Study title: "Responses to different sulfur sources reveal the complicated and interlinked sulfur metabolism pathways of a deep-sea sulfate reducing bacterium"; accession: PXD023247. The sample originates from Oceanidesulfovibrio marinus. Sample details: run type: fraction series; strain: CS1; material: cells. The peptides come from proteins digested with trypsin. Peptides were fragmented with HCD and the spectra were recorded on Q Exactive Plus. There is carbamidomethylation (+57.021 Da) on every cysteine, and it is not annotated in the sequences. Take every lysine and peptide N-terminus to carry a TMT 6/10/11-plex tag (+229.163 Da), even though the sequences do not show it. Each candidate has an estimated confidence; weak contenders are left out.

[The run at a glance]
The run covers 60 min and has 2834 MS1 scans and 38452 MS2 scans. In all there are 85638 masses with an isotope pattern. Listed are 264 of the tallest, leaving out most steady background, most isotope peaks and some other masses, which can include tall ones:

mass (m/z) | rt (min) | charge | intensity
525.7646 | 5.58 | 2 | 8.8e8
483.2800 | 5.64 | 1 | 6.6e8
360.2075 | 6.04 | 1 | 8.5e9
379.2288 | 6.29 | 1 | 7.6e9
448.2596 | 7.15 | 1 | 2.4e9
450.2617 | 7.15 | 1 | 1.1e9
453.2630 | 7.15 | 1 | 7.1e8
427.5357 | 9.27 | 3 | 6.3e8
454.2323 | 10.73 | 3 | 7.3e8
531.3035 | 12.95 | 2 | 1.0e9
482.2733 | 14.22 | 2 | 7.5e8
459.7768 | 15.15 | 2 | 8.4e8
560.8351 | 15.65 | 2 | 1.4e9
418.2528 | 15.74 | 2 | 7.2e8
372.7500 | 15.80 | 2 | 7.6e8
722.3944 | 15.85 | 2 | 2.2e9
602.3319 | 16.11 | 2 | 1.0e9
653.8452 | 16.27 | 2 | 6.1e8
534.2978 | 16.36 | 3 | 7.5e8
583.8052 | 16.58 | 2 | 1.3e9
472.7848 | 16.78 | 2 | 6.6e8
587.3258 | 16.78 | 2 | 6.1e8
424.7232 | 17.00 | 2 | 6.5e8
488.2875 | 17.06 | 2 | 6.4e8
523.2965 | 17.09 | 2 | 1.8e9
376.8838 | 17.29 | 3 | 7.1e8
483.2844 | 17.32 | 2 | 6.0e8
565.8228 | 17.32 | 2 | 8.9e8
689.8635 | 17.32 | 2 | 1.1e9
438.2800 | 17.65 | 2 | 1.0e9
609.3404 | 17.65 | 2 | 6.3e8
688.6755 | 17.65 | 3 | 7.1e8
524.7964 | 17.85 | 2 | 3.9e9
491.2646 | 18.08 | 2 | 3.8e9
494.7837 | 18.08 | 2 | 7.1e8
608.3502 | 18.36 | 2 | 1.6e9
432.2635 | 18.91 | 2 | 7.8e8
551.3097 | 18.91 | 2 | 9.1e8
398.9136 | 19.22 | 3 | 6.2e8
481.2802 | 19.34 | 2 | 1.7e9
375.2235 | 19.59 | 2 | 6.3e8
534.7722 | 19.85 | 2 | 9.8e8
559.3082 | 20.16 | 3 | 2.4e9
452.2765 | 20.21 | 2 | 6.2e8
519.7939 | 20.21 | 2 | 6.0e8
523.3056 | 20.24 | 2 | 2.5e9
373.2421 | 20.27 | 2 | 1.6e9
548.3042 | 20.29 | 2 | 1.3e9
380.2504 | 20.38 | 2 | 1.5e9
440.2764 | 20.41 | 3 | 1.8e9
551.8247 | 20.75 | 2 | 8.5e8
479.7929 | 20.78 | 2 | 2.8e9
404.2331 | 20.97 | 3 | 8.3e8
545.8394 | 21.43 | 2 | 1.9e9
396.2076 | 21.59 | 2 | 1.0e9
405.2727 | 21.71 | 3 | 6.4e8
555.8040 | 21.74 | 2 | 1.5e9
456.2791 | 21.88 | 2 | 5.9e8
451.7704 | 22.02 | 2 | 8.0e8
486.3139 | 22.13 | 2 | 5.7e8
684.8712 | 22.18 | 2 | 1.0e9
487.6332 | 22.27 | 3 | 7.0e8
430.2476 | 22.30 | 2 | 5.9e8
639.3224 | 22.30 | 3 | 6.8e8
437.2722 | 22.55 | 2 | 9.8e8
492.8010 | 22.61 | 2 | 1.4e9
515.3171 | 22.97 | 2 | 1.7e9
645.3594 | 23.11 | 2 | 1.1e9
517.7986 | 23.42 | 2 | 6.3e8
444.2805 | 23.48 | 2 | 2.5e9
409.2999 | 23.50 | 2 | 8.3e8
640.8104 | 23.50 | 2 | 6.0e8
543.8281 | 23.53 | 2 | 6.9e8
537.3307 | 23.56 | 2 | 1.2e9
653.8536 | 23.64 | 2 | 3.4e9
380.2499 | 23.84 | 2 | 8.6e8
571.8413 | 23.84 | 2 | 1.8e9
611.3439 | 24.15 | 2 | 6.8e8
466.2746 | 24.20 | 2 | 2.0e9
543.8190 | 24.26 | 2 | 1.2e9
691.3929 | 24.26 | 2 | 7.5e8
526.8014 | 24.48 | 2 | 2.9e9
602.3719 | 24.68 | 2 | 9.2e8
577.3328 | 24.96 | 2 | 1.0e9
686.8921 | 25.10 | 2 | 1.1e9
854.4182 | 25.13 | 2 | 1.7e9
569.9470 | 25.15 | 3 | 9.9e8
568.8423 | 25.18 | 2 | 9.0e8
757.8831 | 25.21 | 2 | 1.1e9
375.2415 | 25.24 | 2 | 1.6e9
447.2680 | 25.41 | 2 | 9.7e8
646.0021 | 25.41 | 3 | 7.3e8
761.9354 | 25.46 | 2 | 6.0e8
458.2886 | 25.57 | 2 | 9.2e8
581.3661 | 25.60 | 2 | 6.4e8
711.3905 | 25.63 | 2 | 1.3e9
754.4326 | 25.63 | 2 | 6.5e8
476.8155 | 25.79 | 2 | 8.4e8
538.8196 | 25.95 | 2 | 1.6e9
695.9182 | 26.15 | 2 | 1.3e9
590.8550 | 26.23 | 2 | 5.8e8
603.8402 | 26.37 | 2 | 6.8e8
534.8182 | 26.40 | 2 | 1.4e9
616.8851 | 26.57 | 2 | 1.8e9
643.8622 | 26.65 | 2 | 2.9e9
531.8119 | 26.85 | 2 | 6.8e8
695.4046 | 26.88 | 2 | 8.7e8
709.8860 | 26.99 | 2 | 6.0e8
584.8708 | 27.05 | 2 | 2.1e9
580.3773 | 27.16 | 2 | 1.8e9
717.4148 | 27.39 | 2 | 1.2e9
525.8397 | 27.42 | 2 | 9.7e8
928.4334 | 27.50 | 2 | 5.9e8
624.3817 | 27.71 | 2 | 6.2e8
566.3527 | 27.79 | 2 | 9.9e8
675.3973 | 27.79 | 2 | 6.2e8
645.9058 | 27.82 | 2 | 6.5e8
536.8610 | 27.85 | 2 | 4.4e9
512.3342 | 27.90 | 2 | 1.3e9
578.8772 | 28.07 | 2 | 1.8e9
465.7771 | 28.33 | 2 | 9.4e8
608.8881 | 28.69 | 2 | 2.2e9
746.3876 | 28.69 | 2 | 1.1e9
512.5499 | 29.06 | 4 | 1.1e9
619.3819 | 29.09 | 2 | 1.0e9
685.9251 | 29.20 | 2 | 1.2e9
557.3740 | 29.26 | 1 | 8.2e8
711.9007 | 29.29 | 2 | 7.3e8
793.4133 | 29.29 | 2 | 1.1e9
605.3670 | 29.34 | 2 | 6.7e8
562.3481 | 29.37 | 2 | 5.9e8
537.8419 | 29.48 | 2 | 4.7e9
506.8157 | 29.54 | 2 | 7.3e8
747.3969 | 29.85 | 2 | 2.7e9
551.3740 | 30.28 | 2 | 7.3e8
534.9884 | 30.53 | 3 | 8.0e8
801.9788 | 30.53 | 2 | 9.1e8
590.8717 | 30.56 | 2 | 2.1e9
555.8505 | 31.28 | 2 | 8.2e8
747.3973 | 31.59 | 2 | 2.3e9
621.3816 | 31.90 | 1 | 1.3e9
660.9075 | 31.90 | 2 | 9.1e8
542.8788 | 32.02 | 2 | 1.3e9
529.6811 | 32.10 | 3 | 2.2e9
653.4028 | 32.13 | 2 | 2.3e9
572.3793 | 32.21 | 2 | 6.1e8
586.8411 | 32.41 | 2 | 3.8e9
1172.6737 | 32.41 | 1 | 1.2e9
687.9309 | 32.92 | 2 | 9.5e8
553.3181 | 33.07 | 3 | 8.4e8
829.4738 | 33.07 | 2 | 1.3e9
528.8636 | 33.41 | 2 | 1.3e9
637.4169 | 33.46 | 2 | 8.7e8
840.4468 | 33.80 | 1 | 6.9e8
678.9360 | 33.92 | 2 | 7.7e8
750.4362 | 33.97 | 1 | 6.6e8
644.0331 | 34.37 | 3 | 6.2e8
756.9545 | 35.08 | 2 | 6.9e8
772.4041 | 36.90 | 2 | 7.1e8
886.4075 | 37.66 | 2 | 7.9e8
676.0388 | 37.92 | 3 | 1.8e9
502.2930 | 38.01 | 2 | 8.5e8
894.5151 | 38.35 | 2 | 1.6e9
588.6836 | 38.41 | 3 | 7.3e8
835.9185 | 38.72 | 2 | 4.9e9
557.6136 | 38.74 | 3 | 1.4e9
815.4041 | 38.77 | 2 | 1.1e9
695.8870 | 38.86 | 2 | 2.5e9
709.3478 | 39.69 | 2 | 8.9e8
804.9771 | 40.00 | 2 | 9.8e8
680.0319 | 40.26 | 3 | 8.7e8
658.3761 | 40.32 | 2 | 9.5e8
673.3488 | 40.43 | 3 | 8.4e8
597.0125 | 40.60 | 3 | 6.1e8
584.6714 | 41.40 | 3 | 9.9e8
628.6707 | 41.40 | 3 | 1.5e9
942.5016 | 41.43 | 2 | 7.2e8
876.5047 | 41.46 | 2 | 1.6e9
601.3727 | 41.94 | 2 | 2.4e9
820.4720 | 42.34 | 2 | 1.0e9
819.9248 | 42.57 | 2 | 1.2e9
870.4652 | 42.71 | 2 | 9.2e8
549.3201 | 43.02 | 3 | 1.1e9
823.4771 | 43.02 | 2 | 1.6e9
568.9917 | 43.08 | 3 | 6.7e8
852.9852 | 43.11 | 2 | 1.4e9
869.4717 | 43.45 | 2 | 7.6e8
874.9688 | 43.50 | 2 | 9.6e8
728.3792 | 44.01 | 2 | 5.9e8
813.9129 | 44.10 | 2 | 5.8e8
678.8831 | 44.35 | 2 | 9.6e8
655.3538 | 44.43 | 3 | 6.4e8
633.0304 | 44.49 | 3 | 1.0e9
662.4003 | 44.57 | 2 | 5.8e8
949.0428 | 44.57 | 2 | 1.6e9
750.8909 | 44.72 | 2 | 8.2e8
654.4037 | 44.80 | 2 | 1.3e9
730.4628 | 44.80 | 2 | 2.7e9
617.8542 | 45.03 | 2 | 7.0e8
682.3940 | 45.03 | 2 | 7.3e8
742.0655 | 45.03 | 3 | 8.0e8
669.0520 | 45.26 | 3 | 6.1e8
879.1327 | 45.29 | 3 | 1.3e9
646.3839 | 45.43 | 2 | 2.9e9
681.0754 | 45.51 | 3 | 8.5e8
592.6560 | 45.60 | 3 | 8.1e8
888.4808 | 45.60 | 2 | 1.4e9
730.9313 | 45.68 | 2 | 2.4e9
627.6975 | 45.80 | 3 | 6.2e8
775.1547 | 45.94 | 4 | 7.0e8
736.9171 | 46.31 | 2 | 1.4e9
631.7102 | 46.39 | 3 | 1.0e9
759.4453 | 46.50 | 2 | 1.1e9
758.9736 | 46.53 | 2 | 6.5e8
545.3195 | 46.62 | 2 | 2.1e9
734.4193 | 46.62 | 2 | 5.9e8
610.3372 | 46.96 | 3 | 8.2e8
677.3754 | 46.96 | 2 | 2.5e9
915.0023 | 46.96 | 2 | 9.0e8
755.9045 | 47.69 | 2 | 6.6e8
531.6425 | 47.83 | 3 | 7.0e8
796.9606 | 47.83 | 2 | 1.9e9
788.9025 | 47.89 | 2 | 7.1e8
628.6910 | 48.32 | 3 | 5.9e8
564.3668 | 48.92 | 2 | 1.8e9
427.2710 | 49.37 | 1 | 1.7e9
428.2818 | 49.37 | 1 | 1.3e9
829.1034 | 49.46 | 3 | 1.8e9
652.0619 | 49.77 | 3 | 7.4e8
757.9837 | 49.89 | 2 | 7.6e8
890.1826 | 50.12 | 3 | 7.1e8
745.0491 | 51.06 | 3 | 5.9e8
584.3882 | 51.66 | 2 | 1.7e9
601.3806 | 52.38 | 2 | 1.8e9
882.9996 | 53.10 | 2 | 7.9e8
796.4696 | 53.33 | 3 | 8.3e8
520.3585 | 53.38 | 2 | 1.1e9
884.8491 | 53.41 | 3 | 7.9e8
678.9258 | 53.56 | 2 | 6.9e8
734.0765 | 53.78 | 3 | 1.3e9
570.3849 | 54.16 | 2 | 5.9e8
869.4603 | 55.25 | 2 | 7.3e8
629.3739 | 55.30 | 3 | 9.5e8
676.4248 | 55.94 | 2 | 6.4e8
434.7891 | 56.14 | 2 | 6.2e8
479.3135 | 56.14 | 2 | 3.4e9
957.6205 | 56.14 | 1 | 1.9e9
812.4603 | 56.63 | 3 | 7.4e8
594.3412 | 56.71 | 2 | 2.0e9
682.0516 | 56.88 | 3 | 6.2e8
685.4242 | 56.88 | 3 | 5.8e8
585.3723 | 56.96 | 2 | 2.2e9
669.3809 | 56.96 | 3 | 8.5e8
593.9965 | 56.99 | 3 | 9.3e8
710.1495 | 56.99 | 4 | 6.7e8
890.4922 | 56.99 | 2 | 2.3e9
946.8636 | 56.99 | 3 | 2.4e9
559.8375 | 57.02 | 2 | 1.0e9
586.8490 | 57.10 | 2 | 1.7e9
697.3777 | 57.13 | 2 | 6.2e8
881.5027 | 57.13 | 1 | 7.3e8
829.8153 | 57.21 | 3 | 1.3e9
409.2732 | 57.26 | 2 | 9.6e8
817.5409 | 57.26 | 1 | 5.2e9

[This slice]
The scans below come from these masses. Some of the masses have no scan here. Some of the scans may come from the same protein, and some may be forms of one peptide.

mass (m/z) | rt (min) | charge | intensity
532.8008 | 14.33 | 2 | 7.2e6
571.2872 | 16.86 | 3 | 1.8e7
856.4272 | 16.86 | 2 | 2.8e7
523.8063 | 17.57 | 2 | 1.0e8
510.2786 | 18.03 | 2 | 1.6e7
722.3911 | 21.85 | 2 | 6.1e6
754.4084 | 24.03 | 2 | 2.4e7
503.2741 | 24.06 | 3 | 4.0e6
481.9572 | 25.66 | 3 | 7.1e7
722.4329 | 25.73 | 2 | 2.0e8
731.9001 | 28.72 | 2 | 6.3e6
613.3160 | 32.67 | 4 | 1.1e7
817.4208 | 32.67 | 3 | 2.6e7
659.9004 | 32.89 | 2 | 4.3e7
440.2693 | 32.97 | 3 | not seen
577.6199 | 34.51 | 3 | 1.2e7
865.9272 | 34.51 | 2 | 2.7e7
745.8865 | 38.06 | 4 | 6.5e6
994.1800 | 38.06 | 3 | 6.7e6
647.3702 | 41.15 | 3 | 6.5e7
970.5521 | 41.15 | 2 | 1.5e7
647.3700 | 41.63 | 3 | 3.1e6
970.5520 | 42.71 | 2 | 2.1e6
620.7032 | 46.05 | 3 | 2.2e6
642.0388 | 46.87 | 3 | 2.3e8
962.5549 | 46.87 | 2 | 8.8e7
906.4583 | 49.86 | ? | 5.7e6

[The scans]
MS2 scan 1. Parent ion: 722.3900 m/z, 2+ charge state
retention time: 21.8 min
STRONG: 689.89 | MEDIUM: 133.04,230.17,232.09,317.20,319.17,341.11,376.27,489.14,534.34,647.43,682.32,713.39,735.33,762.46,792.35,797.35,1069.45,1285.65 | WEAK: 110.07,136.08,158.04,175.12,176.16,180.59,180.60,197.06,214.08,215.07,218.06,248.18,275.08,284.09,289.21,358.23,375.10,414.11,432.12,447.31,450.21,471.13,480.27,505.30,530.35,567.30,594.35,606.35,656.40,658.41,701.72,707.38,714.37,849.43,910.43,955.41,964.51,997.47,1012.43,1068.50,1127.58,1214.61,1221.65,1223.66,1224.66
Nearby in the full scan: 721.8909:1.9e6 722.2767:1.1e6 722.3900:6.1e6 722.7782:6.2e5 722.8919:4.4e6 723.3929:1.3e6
Interpreted peaks: 376.27 -> y(1); 447.31 -> y(2); 534.34 -> y(3); 647.43 -> y(4); 762.46 -> y(5); 964.51 -> y(7); 1127.58 -> y(8); 317.20 -> b(1); 480.27 -> b(2); 567.30 -> b(3); 682.32 -> b(4); 797.35 -> b(5); 910.43 -> b(6); 997.47 -> b(7); 1068.50 -> b(8); 289.21 -> a(1); 713.39 -> precursor-18^2+; 136.08 -> imm Y; 230.17 -> cleaved tag
Best match: SYSDDISAK
Probability: 0.99
Protein: Methyl-accepting chemotaxis protein (E8L03_11560, A0ABX6NH34)

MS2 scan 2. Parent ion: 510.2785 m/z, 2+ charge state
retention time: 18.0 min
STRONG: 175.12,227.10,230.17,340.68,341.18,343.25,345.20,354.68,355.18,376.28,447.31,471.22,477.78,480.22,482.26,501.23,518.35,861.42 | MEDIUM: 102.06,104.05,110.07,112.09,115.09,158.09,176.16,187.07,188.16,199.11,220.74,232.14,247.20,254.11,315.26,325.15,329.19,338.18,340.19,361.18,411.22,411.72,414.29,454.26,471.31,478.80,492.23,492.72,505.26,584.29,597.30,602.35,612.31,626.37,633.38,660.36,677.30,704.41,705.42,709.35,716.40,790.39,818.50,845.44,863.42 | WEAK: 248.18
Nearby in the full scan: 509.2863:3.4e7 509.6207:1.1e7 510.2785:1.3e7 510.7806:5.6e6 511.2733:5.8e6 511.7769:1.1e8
Interpreted peaks: 175.12 -> y(1); 677.30 -> y(6); 343.25 -> b(1); 414.29 -> b(2); 471.31 -> b(3); 602.35 -> b(4); 716.40 -> b(5); 845.44 -> b(6); 158.09 -> y(1)-17; 315.26 -> a(1); 102.06 -> imm E; 104.05 -> imm M; 112.09 -> imm R-17; 230.17 -> cleaved tag
Best match: LAGMNER
Probability: 0.99
Protein: Methyl-accepting chemotaxis protein (E8L03_11560, A0ABX6NH34)

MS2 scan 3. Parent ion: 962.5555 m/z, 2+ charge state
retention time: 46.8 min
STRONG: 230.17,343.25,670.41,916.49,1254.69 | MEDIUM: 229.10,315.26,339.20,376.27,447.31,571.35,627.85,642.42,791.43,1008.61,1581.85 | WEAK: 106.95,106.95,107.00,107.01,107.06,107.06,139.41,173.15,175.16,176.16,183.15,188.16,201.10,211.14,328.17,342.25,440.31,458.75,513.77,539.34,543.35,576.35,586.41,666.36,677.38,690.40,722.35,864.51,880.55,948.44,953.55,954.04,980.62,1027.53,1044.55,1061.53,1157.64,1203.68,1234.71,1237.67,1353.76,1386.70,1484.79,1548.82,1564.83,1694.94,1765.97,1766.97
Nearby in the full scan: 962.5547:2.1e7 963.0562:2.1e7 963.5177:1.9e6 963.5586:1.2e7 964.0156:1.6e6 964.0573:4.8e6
Interpreted peaks: 376.27 -> y(1); 447.31 -> y(2); 576.35 -> y(3); 690.40 -> y(4); 916.49 -> y(6); 458.75 -> y(6)^2+; 1044.55 -> y(7); 1157.64 -> y(8); 1254.69 -> y(9); 627.85 -> y(9)^2+; 1353.76 -> y(10); 677.38 -> y(10)^2+; 1484.79 -> y(11); 1581.85 -> y(12); 791.43 -> y(12)^2+; 343.25 -> b(1); 440.31 -> b(2); 571.35 -> b(3); 670.41 -> b(4); 880.55 -> b(6); 1008.61 -> b(7); 1234.71 -> b(9); 1548.82 -> b(12); 1027.53 -> y(7)-17; 513.77 -> y(7)-18^2+; 1237.67 -> y(9)-17; 1564.83 -> y(12)-17; 315.26 -> a(1); 543.35 -> a(3); 642.42 -> a(4); 980.62 -> a(7); 953.55 -> precursor-18^2+; 954.04 -> precursor-17^2+; 183.15 -> PL-28 internal; 201.10 -> PM-28 internal; 211.14 -> PL internal; 229.10 -> PM internal; 328.17 -> PMV internal; 339.20 -> PLQ internal; 666.36 -> PMVPLQ internal; 230.17 -> cleaved tag
Best match: LPMVPLQPENEAK
Probability: 0.99
Protein: 4-hydroxy-tetrahydrodipicolinate synthase (dapA, A0A6P1ZDE2)
Likely interfering peptide: FCANPELPLDYK, charge 2, m/z 963.02; its peaks: 539.34 -> y(2); 722.35 -> b(4); 864.51 -> y(5); 948.44 -> b(6); 1061.53 -> b(7); 1203.68 -> y(8)

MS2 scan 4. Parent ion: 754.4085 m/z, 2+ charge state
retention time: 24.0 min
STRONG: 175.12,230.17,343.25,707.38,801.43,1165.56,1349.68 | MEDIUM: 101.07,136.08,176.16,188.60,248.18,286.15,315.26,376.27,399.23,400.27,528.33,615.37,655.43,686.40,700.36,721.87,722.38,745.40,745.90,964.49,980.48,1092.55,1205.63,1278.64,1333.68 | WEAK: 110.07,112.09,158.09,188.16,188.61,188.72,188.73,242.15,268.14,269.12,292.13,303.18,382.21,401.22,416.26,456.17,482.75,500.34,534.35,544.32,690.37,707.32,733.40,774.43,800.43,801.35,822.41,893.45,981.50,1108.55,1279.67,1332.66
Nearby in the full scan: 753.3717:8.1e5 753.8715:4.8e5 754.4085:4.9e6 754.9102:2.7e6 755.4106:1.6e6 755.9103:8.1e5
Interpreted peaks: 175.12 -> y(1); 303.18 -> y(2); 416.26 -> y(3); 544.32 -> y(4); 707.38 -> y(5); 822.41 -> y(6); 893.45 -> y(7); 980.48 -> y(8); 1165.56 -> y(10); 343.25 -> b(1); 400.27 -> b(2); 528.33 -> b(3); 615.37 -> b(4); 686.40 -> b(5); 801.43 -> b(6); 964.49 -> b(7); 1092.55 -> b(8); 1205.63 -> b(9); 1333.68 -> b(10); 158.09 -> y(1)-17; 286.15 -> y(2)-17; 399.23 -> y(3)-17; 315.26 -> a(1); 500.34 -> a(3); 745.40 -> precursor-18^2+; 745.90 -> precursor-17^2+; 242.15 -> QL internal; 292.13 -> YQ internal; 101.07 -> imm Q; 112.09 -> imm R-17; 136.08 -> imm Y; 230.17 -> cleaved tag
Best match: LGQSADYQLQR
Probability: 0.99
Protein: Methyl-accepting chemotaxis protein (E8L03_11560, A0ABX6NH34)

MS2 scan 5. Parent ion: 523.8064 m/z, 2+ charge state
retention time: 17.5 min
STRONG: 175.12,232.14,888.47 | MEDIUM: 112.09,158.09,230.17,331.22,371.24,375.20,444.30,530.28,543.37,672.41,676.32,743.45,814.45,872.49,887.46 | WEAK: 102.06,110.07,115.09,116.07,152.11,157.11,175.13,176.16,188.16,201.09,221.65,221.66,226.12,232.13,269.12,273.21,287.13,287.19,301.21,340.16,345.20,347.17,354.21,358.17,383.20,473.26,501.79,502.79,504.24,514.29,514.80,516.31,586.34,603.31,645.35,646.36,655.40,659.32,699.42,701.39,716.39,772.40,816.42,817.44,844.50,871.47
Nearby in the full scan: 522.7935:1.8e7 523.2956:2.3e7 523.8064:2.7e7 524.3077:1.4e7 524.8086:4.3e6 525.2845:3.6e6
Interpreted peaks: 175.12 -> y(1); 375.20 -> y(3); 504.24 -> y(4); 603.31 -> y(5); 716.39 -> y(6); 331.22 -> b(1); 444.30 -> b(2); 543.37 -> b(3); 672.41 -> b(4); 743.45 -> b(5); 872.49 -> b(6); 157.11 -> y(1)-18; 158.09 -> y(1)-17; 287.13 -> y(2)-17; 358.17 -> y(3)-17; 844.50 -> a(6); 514.80 -> precursor-18^2+; 201.09 -> EA internal; 102.06 -> imm E; 112.09 -> imm R-17; 230.17 -> cleaved tag
Best match: TLVEAER
Probability: 0.99
Protein: Methyl-accepting chemotaxis protein (E8L03_11560, A0ABX6NH34)
Likely interfering peptide: NADELVR, charge 2, m/z 523.30; its peaks: 516.31 -> y(4); 530.28 -> b(3); 659.32 -> b(4); 772.40 -> b(5); 871.47 -> b(6)

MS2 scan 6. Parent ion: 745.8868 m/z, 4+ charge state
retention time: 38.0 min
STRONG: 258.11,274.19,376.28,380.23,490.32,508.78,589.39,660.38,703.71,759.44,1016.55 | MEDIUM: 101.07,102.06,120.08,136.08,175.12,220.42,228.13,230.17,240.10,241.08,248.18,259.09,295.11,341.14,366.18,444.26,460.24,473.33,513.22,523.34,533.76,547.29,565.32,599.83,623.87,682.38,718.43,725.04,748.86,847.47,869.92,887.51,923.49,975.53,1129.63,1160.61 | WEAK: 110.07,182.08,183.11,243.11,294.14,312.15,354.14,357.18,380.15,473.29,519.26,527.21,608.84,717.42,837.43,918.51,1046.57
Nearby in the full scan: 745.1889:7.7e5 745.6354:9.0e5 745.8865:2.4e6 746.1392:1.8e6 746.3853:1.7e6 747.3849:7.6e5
Interpreted peaks: 376.28 -> y(1); 490.32 -> y(2); 589.39 -> y(3); 718.43 -> y(4); 847.47 -> y(5); 918.51 -> y(6); 975.53 -> y(7); 1046.57 -> y(8); 1160.61 -> y(9); 547.29 -> b(3); 660.38 -> b(4); 759.44 -> b(5); 887.51 -> b(6); 1016.55 -> b(7); 1129.63 -> b(8); 473.29 -> y(2)-17; 228.13 -> VQ internal; 240.10 -> QE-18 internal; 241.08 -> EE-18 internal; 243.11 -> QN internal; 258.11 -> QE internal; 259.09 -> EE internal; 357.18 -> VQE internal; 101.07 -> imm Q; 102.06 -> imm E; 230.17 -> cleaved tag
Best match: TSELVQEISASSTEQNAGAEEVNK via the M+1 peak
Probability: 0.99
Protein: Methyl-accepting chemotaxis protein (E8L03_11560, A0ABX6NH34)

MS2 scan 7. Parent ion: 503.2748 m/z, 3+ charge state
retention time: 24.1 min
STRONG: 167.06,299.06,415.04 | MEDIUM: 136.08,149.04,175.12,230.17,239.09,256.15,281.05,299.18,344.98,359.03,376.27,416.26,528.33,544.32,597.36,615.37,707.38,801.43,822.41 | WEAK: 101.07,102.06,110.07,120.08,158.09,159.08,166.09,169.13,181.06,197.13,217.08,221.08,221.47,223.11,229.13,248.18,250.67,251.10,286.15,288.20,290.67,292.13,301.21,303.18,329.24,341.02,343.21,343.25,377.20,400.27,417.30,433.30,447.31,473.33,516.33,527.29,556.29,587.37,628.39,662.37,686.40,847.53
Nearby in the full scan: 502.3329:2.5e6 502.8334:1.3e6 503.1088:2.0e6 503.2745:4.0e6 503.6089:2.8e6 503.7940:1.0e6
Same neutral mass as scan 4, in a different charge state and at about the same time. The peaks in common include scan 4's b(5), b(6), y(1), y(2), y(3), y(4), y(5) and y(6).
Interpreted peaks: 175.12 -> y(1); 303.18 -> y(2); 416.26 -> y(3); 544.32 -> y(4); 707.38 -> y(5); 822.41 -> y(6); 343.25 -> b(1); 400.27 -> b(2); 528.33 -> b(3); 615.37 -> b(4); 686.40 -> b(5); 801.43 -> b(6); 158.09 -> y(1)-17; 286.15 -> y(2)-17; 527.29 -> y(4)-17; 597.36 -> b(4)-18; 587.37 -> a(4); 101.07 -> imm Q; 136.08 -> imm Y; 230.17 -> cleaved tag
Best match: LGQSADYQLQR
Probability: 0.99
Protein: Methyl-accepting chemotaxis protein (E8L03_11560, A0ABX6NH34)

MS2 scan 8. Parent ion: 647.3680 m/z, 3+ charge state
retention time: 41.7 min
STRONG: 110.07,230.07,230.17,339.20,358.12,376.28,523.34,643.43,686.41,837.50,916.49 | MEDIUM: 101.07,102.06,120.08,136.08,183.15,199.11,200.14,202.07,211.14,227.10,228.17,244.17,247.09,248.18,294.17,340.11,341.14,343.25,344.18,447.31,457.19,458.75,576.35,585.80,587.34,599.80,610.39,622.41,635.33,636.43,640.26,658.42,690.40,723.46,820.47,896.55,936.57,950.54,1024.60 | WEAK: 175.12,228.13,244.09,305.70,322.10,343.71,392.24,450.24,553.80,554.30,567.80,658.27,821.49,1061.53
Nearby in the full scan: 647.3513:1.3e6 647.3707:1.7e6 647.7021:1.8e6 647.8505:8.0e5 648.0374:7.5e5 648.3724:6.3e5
Compared with scan 3, this peptide measures about 15.99 Da heavier. Recurring here: scan 3's b(1), y(1), y(2), y(3), y(4), y(6) and y(6)^2+. Shifted by that mass: scan 3's b(3) to 587.34, b(4) to 686.41, b(6) to 896.55, b(7) to 1024.60.
Interpreted peaks: 376.28 -> y(1); 447.31 -> y(2); 576.35 -> y(3); 690.40 -> y(4); 916.49 -> y(6); 458.75 -> y(6)^2+; 343.25 -> b(1); 587.34 -> b(3); 686.41 -> b(4); 896.55 -> b(6); 1024.60 -> b(7); 450.24 -> y(6)-17^2+; 523.34 -> b(3)-64; 622.41 -> b(4)-64; 658.42 -> a(4); 339.20 -> PLQ internal; 341.14 -> PEN internal; 554.30 -> PM[Oxidation]VPL internal; 101.07 -> imm Q; 102.06 -> imm E; 230.17 -> cleaved tag
Best match: LPM[Oxidation]VPLQPENEAK
Probability: 0.99
Protein: 4-hydroxy-tetrahydrodipicolinate synthase (dapA, A0A6P1ZDE2)

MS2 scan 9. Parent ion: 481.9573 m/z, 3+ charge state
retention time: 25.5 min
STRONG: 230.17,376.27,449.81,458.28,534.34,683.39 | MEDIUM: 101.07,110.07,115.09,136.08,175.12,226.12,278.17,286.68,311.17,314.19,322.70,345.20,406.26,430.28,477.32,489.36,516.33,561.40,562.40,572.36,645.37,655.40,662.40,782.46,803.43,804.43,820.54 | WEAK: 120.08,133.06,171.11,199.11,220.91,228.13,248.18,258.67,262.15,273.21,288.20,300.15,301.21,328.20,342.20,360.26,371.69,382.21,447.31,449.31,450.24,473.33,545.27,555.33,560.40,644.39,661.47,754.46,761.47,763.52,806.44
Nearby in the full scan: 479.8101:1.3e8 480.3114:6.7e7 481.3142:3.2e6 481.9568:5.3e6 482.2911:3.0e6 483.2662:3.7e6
Interpreted peaks: 376.27 -> y(1); 477.32 -> y(2); 534.34 -> y(3); 662.40 -> y(4); 761.47 -> y(5); 345.20 -> b(1); 458.28 -> b(2); 555.33 -> b(3); 683.39 -> b(4); 782.46 -> b(5); 516.33 -> y(3)-18; 258.67 -> y(3)-18^2+; 644.39 -> y(4)-18; 645.37 -> y(4)-17; 322.70 -> y(4)-18^2+; 430.28 -> a(2); 655.40 -> a(4); 754.46 -> a(5); 226.12 -> PQ internal; 228.13 -> QV internal; 101.07 -> imm Q; 230.17 -> cleaved tag
Best match: DIPQVQGTK
Probability: 0.99
Protein: 4-hydroxy-tetrahydrodipicolinate synthase (dapA, A0A6P1ZDE2)

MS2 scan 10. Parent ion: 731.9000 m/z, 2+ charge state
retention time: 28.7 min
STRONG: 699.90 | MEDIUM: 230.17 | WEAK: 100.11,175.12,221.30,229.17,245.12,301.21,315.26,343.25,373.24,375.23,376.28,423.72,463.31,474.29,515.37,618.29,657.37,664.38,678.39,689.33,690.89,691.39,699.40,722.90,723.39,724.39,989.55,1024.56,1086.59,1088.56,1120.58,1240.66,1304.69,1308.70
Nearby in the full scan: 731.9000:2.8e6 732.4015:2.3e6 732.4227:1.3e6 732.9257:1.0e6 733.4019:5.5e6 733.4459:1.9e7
Interpreted peaks: 175.12 -> y(1); 375.23 -> y(3); 1086.59 -> y(9); 1088.56 -> b(7); 245.12 -> y(2)-17; 1024.56 -> b(7)-64; 699.90 -> precursor-64^2+; 722.90 -> precursor-18^2+; 723.39 -> precursor-17^2+; 230.17 -> cleaved tag
Best match: M[Oxidation]NQNLLEISR
Probability: 0.90
Protein: Methyl-accepting chemotaxis protein (E8L03_11560, A0ABX6NH34)

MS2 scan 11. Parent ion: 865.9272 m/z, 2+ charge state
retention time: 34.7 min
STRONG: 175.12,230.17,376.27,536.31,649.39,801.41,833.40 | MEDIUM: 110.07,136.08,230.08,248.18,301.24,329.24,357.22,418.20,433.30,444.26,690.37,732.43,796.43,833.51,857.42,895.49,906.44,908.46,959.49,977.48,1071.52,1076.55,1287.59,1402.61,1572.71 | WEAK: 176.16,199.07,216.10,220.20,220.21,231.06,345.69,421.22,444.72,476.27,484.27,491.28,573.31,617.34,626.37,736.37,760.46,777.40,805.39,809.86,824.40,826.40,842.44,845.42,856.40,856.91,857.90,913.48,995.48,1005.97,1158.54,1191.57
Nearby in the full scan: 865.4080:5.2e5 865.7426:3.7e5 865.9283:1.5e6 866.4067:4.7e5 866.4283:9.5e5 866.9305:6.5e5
Interpreted peaks: 175.12 -> y(1); 418.20 -> y(3); 995.48 -> y(8); 1158.54 -> y(9); 1287.59 -> y(10); 1402.61 -> y(11); 329.24 -> b(1); 444.26 -> b(2); 573.31 -> b(3); 736.37 -> b(4); 908.46 -> b(6); 1071.52 -> b(7); 301.24 -> a(1); 856.91 -> precursor-18^2+; 857.42 -> precursor-17^2+; 136.08 -> imm Y; 230.17 -> cleaved tag
Best match: VDEYTAYIENER
Probability: 0.99
Protein: Methyl-accepting chemotaxis protein (E8L03_11560, A0ABX6NH34)

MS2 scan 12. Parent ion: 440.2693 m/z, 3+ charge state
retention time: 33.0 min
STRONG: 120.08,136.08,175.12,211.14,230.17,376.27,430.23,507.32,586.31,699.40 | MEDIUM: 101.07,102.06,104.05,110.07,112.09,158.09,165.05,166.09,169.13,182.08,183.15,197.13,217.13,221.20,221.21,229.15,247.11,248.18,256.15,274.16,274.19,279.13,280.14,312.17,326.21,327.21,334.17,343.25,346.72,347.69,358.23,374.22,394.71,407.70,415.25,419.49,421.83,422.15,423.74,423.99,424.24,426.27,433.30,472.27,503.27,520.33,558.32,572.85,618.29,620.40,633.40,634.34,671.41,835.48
Interpreted peaks: 376.27 -> y(1); 507.32 -> y(2); 620.40 -> y(3); 415.25 -> b(2); 472.27 -> b(3); 586.31 -> b(4); 699.40 -> b(5); 558.32 -> a(4); 671.41 -> a(5); 104.05 -> imm M; 230.17 -> cleaved tag
Best match: NAGNILMK
Probability: 0.99
Protein: Ammonium transporter (DQK91_05060, A0A6P1ZNX3)

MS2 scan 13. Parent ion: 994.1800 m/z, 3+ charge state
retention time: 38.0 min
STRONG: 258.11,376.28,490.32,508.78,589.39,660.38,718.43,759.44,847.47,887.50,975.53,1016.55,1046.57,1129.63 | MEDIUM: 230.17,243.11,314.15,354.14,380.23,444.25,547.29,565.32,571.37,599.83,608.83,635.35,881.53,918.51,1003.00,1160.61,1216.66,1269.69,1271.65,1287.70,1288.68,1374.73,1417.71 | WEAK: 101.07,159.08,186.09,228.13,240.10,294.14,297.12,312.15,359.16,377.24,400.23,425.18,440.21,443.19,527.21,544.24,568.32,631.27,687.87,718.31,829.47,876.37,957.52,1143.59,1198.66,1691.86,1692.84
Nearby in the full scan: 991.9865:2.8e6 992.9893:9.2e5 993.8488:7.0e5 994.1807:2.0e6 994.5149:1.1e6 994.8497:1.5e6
Interpreted peaks: 376.28 -> y(1); 490.32 -> y(2); 589.39 -> y(3); 718.43 -> y(4); 847.47 -> y(5); 918.51 -> y(6); 975.53 -> y(7); 1046.57 -> y(8); 1160.61 -> y(9); 1417.71 -> y(11); 547.29 -> b(3); 660.38 -> b(4); 759.44 -> b(5); 887.50 -> b(6); 1016.55 -> b(7); 1129.63 -> b(8); 1216.66 -> b(9); 1287.70 -> b(10); 1374.73 -> b(11); 1691.86 -> b(14); 829.47 -> y(5)-18; 957.52 -> y(7)-18; 1143.59 -> y(9)-17; 1271.65 -> y(10)-17; 1198.66 -> b(9)-18; 1269.69 -> b(10)-18; 159.08 -> SA internal; 186.09 -> NA internal; 228.13 -> VQ internal; 240.10 -> QE-18 internal; 243.11 -> QN internal; 258.11 -> QE internal; 314.15 -> QNA internal; 359.16 -> TEQ internal; 443.19 -> EQNA internal; 101.07 -> imm Q; 230.17 -> cleaved tag
Best match: TSELVQEISASSTEQNAGAEEVNK via the M+1 peak
Probability: 0.99
Protein: Methyl-accepting chemotaxis protein (E8L03_11560, A0ABX6NH34)

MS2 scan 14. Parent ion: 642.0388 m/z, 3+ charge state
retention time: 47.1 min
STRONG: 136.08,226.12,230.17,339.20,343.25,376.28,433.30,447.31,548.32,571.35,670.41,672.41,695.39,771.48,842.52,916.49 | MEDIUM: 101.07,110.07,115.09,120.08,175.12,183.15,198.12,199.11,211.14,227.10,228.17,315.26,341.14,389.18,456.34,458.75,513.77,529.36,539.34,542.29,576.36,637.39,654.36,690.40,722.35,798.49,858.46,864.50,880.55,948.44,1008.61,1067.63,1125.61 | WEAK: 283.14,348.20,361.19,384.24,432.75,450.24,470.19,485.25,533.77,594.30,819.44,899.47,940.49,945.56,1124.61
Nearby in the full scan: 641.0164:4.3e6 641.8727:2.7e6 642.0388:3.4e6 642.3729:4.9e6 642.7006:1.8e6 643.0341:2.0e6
Same neutral mass as scan 3, at another charge and at about the same time. Shared peaks include scan 3's b(6), b(7), y(1), y(2), y(3), y(4), y(6) and y(6)^2+.
Interpreted peaks: 376.28 -> y(1); 447.31 -> y(2); 576.36 -> y(3); 690.40 -> y(4); 819.44 -> y(5); 916.49 -> y(6); 458.75 -> y(6)^2+; 343.25 -> b(1); 571.35 -> b(3); 670.41 -> b(4); 880.55 -> b(6); 1008.61 -> b(7); 899.47 -> y(6)-17; 450.24 -> y(6)-17^2+; 513.77 -> y(7)-18^2+; 315.26 -> a(1); 339.20 -> PLQ internal; 341.14 -> PEN internal; 470.19 -> PENE internal; 101.07 -> imm Q; 230.17 -> cleaved tag
Best match: LPMVPLQPENEAK
Probability: 0.99
Protein: 4-hydroxy-tetrahydrodipicolinate synthase (dapA, A0A6P1ZDE2)
Likely interfering peptide: LGGLVEFYR, charge 2, m/z 641.87; its peaks: 175.12 -> y(1); 485.25 -> y(3); 798.49 -> b(6); 940.49 -> y(8); 945.56 -> b(7)

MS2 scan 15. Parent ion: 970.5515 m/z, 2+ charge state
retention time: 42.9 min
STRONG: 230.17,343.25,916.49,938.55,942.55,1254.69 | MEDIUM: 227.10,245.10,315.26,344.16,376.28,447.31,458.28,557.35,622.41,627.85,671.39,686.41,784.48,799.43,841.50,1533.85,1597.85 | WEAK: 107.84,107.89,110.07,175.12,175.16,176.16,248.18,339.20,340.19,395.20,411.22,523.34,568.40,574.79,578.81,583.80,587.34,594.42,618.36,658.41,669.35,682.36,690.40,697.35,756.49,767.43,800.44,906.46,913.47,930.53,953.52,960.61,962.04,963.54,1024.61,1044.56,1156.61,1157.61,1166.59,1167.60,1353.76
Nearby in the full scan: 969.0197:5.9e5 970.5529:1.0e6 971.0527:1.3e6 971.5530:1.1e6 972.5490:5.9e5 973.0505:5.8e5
The same neutral mass as scan 8, in a different charge state. Recurring here: that scan's b(1), b(3), b(4), b(7), y(1), y(2), y(4) and y(6).
Interpreted peaks: 376.28 -> y(1); 447.31 -> y(2); 690.40 -> y(4); 916.49 -> y(6); 1044.56 -> y(7); 1254.69 -> y(9); 627.85 -> y(9)^2+; 1353.76 -> y(10); 1597.85 -> y(12); 799.43 -> y(12)^2+; 343.25 -> b(1); 587.34 -> b(3); 686.41 -> b(4); 1024.61 -> b(7); 1533.85 -> y(12)-64; 767.43 -> y(12)-64^2+; 523.34 -> b(3)-64; 622.41 -> b(4)-64; 960.61 -> b(7)-64; 315.26 -> a(1); 658.41 -> a(4); 938.55 -> precursor-64^2+; 962.04 -> precursor-17^2+; 227.10 -> PE internal; 245.10 -> PM[Oxidation] internal; 339.20 -> PLQ internal; 344.16 -> PM[Oxidation]V internal; 682.36 -> PM[Oxidation]VPLQ internal; 230.17 -> cleaved tag
Best match: LPM[Oxidation]VPLQPENEAK
Probability: 0.99
Protein: 4-hydroxy-tetrahydrodipicolinate synthase (dapA, A0A6P1ZDE2)

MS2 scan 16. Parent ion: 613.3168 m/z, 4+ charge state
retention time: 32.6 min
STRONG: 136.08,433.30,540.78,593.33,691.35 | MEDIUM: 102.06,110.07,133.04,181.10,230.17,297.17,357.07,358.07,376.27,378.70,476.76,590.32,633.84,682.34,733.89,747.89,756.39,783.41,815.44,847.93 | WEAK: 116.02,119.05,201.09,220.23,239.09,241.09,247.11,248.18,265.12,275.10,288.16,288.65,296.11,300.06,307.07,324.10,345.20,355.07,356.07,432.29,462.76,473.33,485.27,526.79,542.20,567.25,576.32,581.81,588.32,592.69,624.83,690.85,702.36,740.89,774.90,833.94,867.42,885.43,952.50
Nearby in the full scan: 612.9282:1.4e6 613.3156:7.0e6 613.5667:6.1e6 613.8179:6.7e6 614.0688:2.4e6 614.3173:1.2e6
Interpreted peaks: 376.27 -> y(1); 433.30 -> y(2); 593.33 -> y(3); 297.17 -> y(3)^2+; 756.39 -> y(4); 378.70 -> y(4)^2+; 885.43 -> y(5); 345.20 -> b(1); 588.32 -> b(4); 702.36 -> b(5); 815.44 -> b(6); 952.50 -> b(7); 476.76 -> b(7)^2+; 540.78 -> b(8)^2+; 590.32 -> b(9)^2+; 633.84 -> b(10)^2+; 691.35 -> b(11)^2+; 747.89 -> b(12)^2+; 783.41 -> b(13)^2+; 847.93 -> b(14)^2+; 288.65 -> y(3)-17^2+; 867.42 -> y(5)-18; 581.81 -> b(9)-17^2+; 624.83 -> b(10)-18^2+; 682.34 -> b(11)-18^2+; 774.90 -> b(13)-17^2+; 201.09 -> AE internal; 296.11 -> YC-28 internal; 324.10 -> YC internal; 102.06 -> imm E; 110.07 -> imm H; 133.04 -> imm C(cam); 136.08 -> imm Y; 230.17 -> cleaved tag
Best match: DATANLHQVSDIAEYCGK
Probability: 0.99
Protein: 4-hydroxy-tetrahydrodipicolinate synthase (dapA, A0A6P1ZDE2)

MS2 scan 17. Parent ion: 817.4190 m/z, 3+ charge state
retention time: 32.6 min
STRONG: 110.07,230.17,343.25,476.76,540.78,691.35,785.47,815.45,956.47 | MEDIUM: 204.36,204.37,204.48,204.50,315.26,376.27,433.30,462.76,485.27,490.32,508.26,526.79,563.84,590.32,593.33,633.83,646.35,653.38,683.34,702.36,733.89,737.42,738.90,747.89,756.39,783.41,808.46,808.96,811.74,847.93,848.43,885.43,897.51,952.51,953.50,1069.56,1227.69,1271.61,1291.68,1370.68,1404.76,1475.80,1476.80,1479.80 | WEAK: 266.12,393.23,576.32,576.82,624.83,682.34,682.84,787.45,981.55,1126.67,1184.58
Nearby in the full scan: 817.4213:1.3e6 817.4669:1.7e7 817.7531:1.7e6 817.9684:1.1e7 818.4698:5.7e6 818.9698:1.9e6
The same neutral mass as scan 16, at another charge and at about the same time. Shared peaks include scan 16's b(12)^2+, b(13)^2+, b(14)^2+, y(1), y(2), y(3), y(4) and y(5).
Interpreted peaks: 376.27 -> y(1); 433.30 -> y(2); 593.33 -> y(3); 756.39 -> y(4); 885.43 -> y(5); 956.47 -> y(6); 1069.56 -> y(7); 1184.58 -> y(8); 1271.61 -> y(9); 1370.68 -> y(10); 702.36 -> b(5); 815.45 -> b(6); 952.51 -> b(7); 476.76 -> b(7)^2+; 540.78 -> b(8)^2+; 590.32 -> b(9)^2+; 633.83 -> b(10)^2+; 691.35 -> b(11)^2+; 747.89 -> b(12)^2+; 783.41 -> b(13)^2+; 847.93 -> b(14)^2+; 624.83 -> b(10)-18^2+; 682.34 -> b(11)-18^2+; 682.84 -> b(11)-17^2+; 787.45 -> a(6); 811.74 -> precursor-17^3+; 266.12 -> HQ internal; 110.07 -> imm H; 230.17 -> cleaved tag; 683.34 -> b(11)-17^2+ isotope; 848.43 -> b(14)^2+ isotope; 953.50 -> b(7) isotope
Best match: DATANLHQVSDIAEYCGK
Probability: 0.99
Protein: 4-hydroxy-tetrahydrodipicolinate synthase (dapA, A0A6P1ZDE2)

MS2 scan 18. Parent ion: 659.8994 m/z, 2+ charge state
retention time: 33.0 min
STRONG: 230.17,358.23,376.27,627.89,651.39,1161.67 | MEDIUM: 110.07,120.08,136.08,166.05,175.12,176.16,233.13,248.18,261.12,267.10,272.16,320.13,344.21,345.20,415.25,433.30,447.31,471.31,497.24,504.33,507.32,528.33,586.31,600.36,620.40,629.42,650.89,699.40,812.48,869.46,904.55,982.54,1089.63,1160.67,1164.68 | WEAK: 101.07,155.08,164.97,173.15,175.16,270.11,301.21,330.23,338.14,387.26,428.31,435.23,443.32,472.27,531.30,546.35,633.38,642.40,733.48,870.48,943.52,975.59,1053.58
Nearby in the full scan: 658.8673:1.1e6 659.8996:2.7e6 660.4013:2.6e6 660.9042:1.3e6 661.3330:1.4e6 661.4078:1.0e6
The same neutral mass as scan 12, in a different charge state and at about the same time. The peaks in common include that scan's b(2), b(3), b(4), b(5), y(1), y(2) and y(3).
Interpreted peaks: 376.27 -> y(1); 507.32 -> y(2); 620.40 -> y(3); 733.48 -> y(4); 904.55 -> y(6); 975.59 -> y(7); 344.21 -> b(1); 415.25 -> b(2); 472.27 -> b(3); 586.31 -> b(4); 699.40 -> b(5); 812.48 -> b(6); 943.52 -> b(7); 387.26 -> a(2); 650.89 -> precursor-18^2+; 651.39 -> precursor-17^2+; 230.17 -> cleaved tag
Best match: NAGNILMK
Probability: 0.99
Protein: Ammonium transporter (DQK91_05060, A0A6P1ZNX3)

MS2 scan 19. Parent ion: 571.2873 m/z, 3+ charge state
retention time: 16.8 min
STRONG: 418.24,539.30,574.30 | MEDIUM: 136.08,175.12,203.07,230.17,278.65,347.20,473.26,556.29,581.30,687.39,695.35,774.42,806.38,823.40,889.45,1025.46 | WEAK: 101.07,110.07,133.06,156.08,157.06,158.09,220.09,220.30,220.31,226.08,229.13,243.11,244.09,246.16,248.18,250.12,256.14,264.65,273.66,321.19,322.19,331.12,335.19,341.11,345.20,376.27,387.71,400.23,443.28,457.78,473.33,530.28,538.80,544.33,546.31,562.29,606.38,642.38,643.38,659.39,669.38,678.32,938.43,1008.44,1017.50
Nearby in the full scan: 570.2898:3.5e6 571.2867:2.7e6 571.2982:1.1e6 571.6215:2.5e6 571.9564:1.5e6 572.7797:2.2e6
Interpreted peaks: 175.12 -> y(1); 246.16 -> y(2); 347.20 -> y(3); 418.24 -> y(4); 581.30 -> y(5); 695.35 -> y(6); 823.40 -> y(7); 938.43 -> y(8); 1025.46 -> y(9); 345.20 -> b(1); 473.26 -> b(2); 574.30 -> b(3); 687.39 -> b(4); 774.42 -> b(5); 889.45 -> b(6); 1017.50 -> b(7); 158.09 -> y(1)-17; 229.13 -> y(2)-17; 400.23 -> y(4)-18; 678.32 -> y(6)-17; 806.38 -> y(7)-17; 1008.44 -> y(9)-17; 556.29 -> b(3)-18; 669.38 -> b(4)-18; 546.31 -> a(3); 659.39 -> a(4); 203.07 -> SD internal; 243.11 -> QN internal; 244.09 -> DQ internal; 331.12 -> SDQ internal; 101.07 -> imm Q; 136.08 -> imm Y; 230.17 -> cleaved tag
Best match: DQTLSDQNYATAR
Probability: 0.99
Protein: Methyl-accepting chemotaxis protein (E8L03_11560, A0ABX6NH34)

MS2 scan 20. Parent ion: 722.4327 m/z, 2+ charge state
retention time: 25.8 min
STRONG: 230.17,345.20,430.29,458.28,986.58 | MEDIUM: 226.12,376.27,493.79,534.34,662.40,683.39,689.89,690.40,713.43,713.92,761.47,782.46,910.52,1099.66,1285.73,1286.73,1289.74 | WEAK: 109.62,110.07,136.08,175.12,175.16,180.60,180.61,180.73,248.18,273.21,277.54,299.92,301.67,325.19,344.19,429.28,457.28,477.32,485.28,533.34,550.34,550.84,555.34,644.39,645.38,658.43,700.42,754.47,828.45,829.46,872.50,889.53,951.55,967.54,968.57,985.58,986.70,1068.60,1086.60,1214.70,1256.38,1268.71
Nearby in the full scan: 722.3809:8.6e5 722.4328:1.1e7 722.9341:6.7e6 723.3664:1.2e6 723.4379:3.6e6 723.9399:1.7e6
Same neutral mass as scan 9, in a different charge state and at about the same time. Recurring here: that scan's b(3), b(4), b(5), y(1), y(2), y(3), y(4) and y(5).
Interpreted peaks: 376.27 -> y(1); 477.32 -> y(2); 534.34 -> y(3); 662.40 -> y(4); 761.47 -> y(5); 889.53 -> y(6); 986.58 -> y(7); 493.79 -> y(7)^2+; 1099.66 -> y(8); 550.34 -> y(8)^2+; 345.20 -> b(1); 458.28 -> b(2); 555.34 -> b(3); 683.39 -> b(4); 782.46 -> b(5); 910.52 -> b(6); 967.54 -> b(7); 1068.60 -> b(8); 644.39 -> y(4)-18; 645.38 -> y(4)-17; 872.50 -> y(6)-17; 968.57 -> y(7)-18; 485.28 -> y(7)-17^2+; 430.29 -> a(2); 754.47 -> a(5); 713.43 -> precursor-18^2+; 713.92 -> precursor-17^2+; 226.12 -> PQ internal; 325.19 -> PQV internal; 230.17 -> cleaved tag; 550.84 -> y(8)^2+ isotope
Best match: DIPQVQGTK
Probability: 0.99
Protein: 4-hydroxy-tetrahydrodipicolinate synthase (dapA, A0A6P1ZDE2)

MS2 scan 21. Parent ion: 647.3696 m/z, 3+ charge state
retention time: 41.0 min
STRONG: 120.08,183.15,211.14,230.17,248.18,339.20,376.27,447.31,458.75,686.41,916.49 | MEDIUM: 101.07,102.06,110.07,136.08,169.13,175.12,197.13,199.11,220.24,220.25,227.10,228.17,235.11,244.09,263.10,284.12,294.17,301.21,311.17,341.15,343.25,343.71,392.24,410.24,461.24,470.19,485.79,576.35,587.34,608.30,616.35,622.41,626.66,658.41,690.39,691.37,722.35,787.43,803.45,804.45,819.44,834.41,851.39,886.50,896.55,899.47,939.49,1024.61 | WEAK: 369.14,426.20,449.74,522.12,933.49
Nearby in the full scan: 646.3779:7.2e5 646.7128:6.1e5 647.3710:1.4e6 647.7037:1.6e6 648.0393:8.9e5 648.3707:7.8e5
The same neutral mass as scan 15, at another charge, but 2 min earlier. The peaks in common include scan 15's b(1), b(3), b(4), b(7), y(1), y(2), y(4) and y(6).
Interpreted peaks: 376.27 -> y(1); 447.31 -> y(2); 576.35 -> y(3); 690.39 -> y(4); 819.44 -> y(5); 916.49 -> y(6); 458.75 -> y(6)^2+; 343.25 -> b(1); 587.34 -> b(3); 686.41 -> b(4); 896.55 -> b(6); 1024.61 -> b(7); 899.47 -> y(6)-17; 449.74 -> y(6)-18^2+; 622.41 -> b(4)-64; 658.41 -> a(4); 339.20 -> PLQ internal; 341.15 -> PEN internal; 470.19 -> PENE internal; 101.07 -> imm Q; 102.06 -> imm E; 230.17 -> cleaved tag
Best match: LPM[Oxidation]VPLQPENEAK
Probability: 0.99
Protein: 4-hydroxy-tetrahydrodipicolinate synthase (dapA, A0A6P1ZDE2)

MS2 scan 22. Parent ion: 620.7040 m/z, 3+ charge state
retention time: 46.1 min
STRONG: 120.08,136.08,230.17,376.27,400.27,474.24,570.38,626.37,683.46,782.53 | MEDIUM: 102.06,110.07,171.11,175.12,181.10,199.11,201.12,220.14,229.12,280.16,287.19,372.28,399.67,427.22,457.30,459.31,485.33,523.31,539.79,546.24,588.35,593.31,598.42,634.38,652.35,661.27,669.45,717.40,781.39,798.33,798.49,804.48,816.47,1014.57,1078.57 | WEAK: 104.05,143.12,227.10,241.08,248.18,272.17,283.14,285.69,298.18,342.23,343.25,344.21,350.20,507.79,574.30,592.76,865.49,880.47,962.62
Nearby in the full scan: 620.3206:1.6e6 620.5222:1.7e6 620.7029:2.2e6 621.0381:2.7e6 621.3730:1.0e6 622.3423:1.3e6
Interpreted peaks: 376.27 -> y(1); 523.31 -> y(2); 652.35 -> y(3); 781.39 -> y(4); 880.47 -> y(5); 1078.57 -> y(7); 539.79 -> y(7)^2+; 344.21 -> b(1); 457.30 -> b(2); 570.38 -> b(3); 683.46 -> b(4); 782.53 -> b(5); 459.31 -> y(2)-64; 588.35 -> y(3)-64; 717.40 -> y(4)-64; 816.47 -> y(5)-64; 1014.57 -> y(7)-64; 507.79 -> y(7)-64^2+; 962.62 -> b(7)-18; 280.16 -> VPT-18 internal; 298.18 -> VPT internal; 427.22 -> PTVE internal; 102.06 -> imm E; 104.05 -> imm M; 230.17 -> cleaved tag
Best match: NIILVPTVEEM[Oxidation]K
Probability: 0.99
Protein: Methyl-accepting chemotaxis protein (E8L03_11560, A0ABX6NH34)
Likely interfering peptide: GLPELDGLNRPVLFYGETVHDNCPR, charge 5, m/z 620.32; its peaks: 175.12 -> y(1); 272.17 -> y(2); 400.27 -> b(2); 546.24 -> y(4); 626.37 -> b(4); 661.27 -> y(5); 798.33 -> y(6)

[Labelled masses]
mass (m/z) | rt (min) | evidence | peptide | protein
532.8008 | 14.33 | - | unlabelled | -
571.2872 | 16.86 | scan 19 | DQTLSDQNYATAR | Methyl-accepting chemotaxis protein (A0ABX6NH34)
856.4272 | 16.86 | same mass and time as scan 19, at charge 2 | DQTLSDQNYATAR | Methyl-accepting chemotaxis protein (A0ABX6NH34)
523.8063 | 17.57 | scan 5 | TLVEAER | Methyl-accepting chemotaxis protein (A0ABX6NH34)
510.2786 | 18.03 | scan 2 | LAGMNER | Methyl-accepting chemotaxis protein (A0ABX6NH34)
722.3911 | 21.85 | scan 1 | SYSDDISAK | Methyl-accepting chemotaxis protein (A0ABX6NH34)
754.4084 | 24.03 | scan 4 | LGQSADYQLQR | Methyl-accepting chemotaxis protein (A0ABX6NH34)
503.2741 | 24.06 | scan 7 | LGQSADYQLQR | Methyl-accepting chemotaxis protein (A0ABX6NH34)
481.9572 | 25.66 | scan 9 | DIPQVQGTK | dapA
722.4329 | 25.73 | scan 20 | DIPQVQGTK | dapA
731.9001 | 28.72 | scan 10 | M[Oxidation]NQNLLEISR | Methyl-accepting chemotaxis protein (A0ABX6NH34)
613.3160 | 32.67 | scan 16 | DATANLHQVSDIAEYCGK | dapA
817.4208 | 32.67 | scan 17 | DATANLHQVSDIAEYCGK | dapA
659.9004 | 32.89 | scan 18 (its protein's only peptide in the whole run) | NAGNILMK | Ammonium transporter (A0A6P1ZNX3) (rests on one peptide)
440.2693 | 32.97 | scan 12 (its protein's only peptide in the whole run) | NAGNILMK | Ammonium transporter (A0A6P1ZNX3) (rests on one peptide)
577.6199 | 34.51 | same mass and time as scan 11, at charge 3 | VDEYTAYIENER | Methyl-accepting chemotaxis protein (A0ABX6NH34)
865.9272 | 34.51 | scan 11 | VDEYTAYIENER | Methyl-accepting chemotaxis protein (A0ABX6NH34)
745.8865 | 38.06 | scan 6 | TSELVQEISASSTEQNAGAEEVNK via the M+1 peak | Methyl-accepting chemotaxis protein (A0ABX6NH34)
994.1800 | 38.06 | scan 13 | TSELVQEISASSTEQNAGAEEVNK via the M+1 peak | Methyl-accepting chemotaxis protein (A0ABX6NH34)
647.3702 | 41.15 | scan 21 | LPM[Oxidation]VPLQPENEAK | dapA
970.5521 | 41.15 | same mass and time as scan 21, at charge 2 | LPM[Oxidation]VPLQPENEAK | dapA
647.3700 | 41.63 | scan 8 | LPM[Oxidation]VPLQPENEAK | dapA
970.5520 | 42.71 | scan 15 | LPM[Oxidation]VPLQPENEAK | dapA
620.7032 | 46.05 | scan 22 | NIILVPTVEEM[Oxidation]K | Methyl-accepting chemotaxis protein (A0ABX6NH34)
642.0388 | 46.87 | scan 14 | LPMVPLQPENEAK | dapA
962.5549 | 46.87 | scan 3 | LPMVPLQPENEAK | dapA
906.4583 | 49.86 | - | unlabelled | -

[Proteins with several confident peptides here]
- Scans 1, 2, 4, 5, 6, 7, 10, 11, 13, 19 and 22: 9 peptides of Methyl-accepting chemotaxis protein (E8L03_11560, A0ABX6NH34). These scans cover residues 31-37, 55-64, 78-89, 170-180, 204-224, 309-321, 386-392 and 683-706 of its 803 residues.
- Scans 3, 8, 9, 14, 15, 16, 17, 20 and 21: 3 peptides of 4-hydroxy-tetrahydrodipicolinate synthase (dapA, A0A6P1ZDE2). These scans cover residues 154-180 and 269-281 of its 292 residues.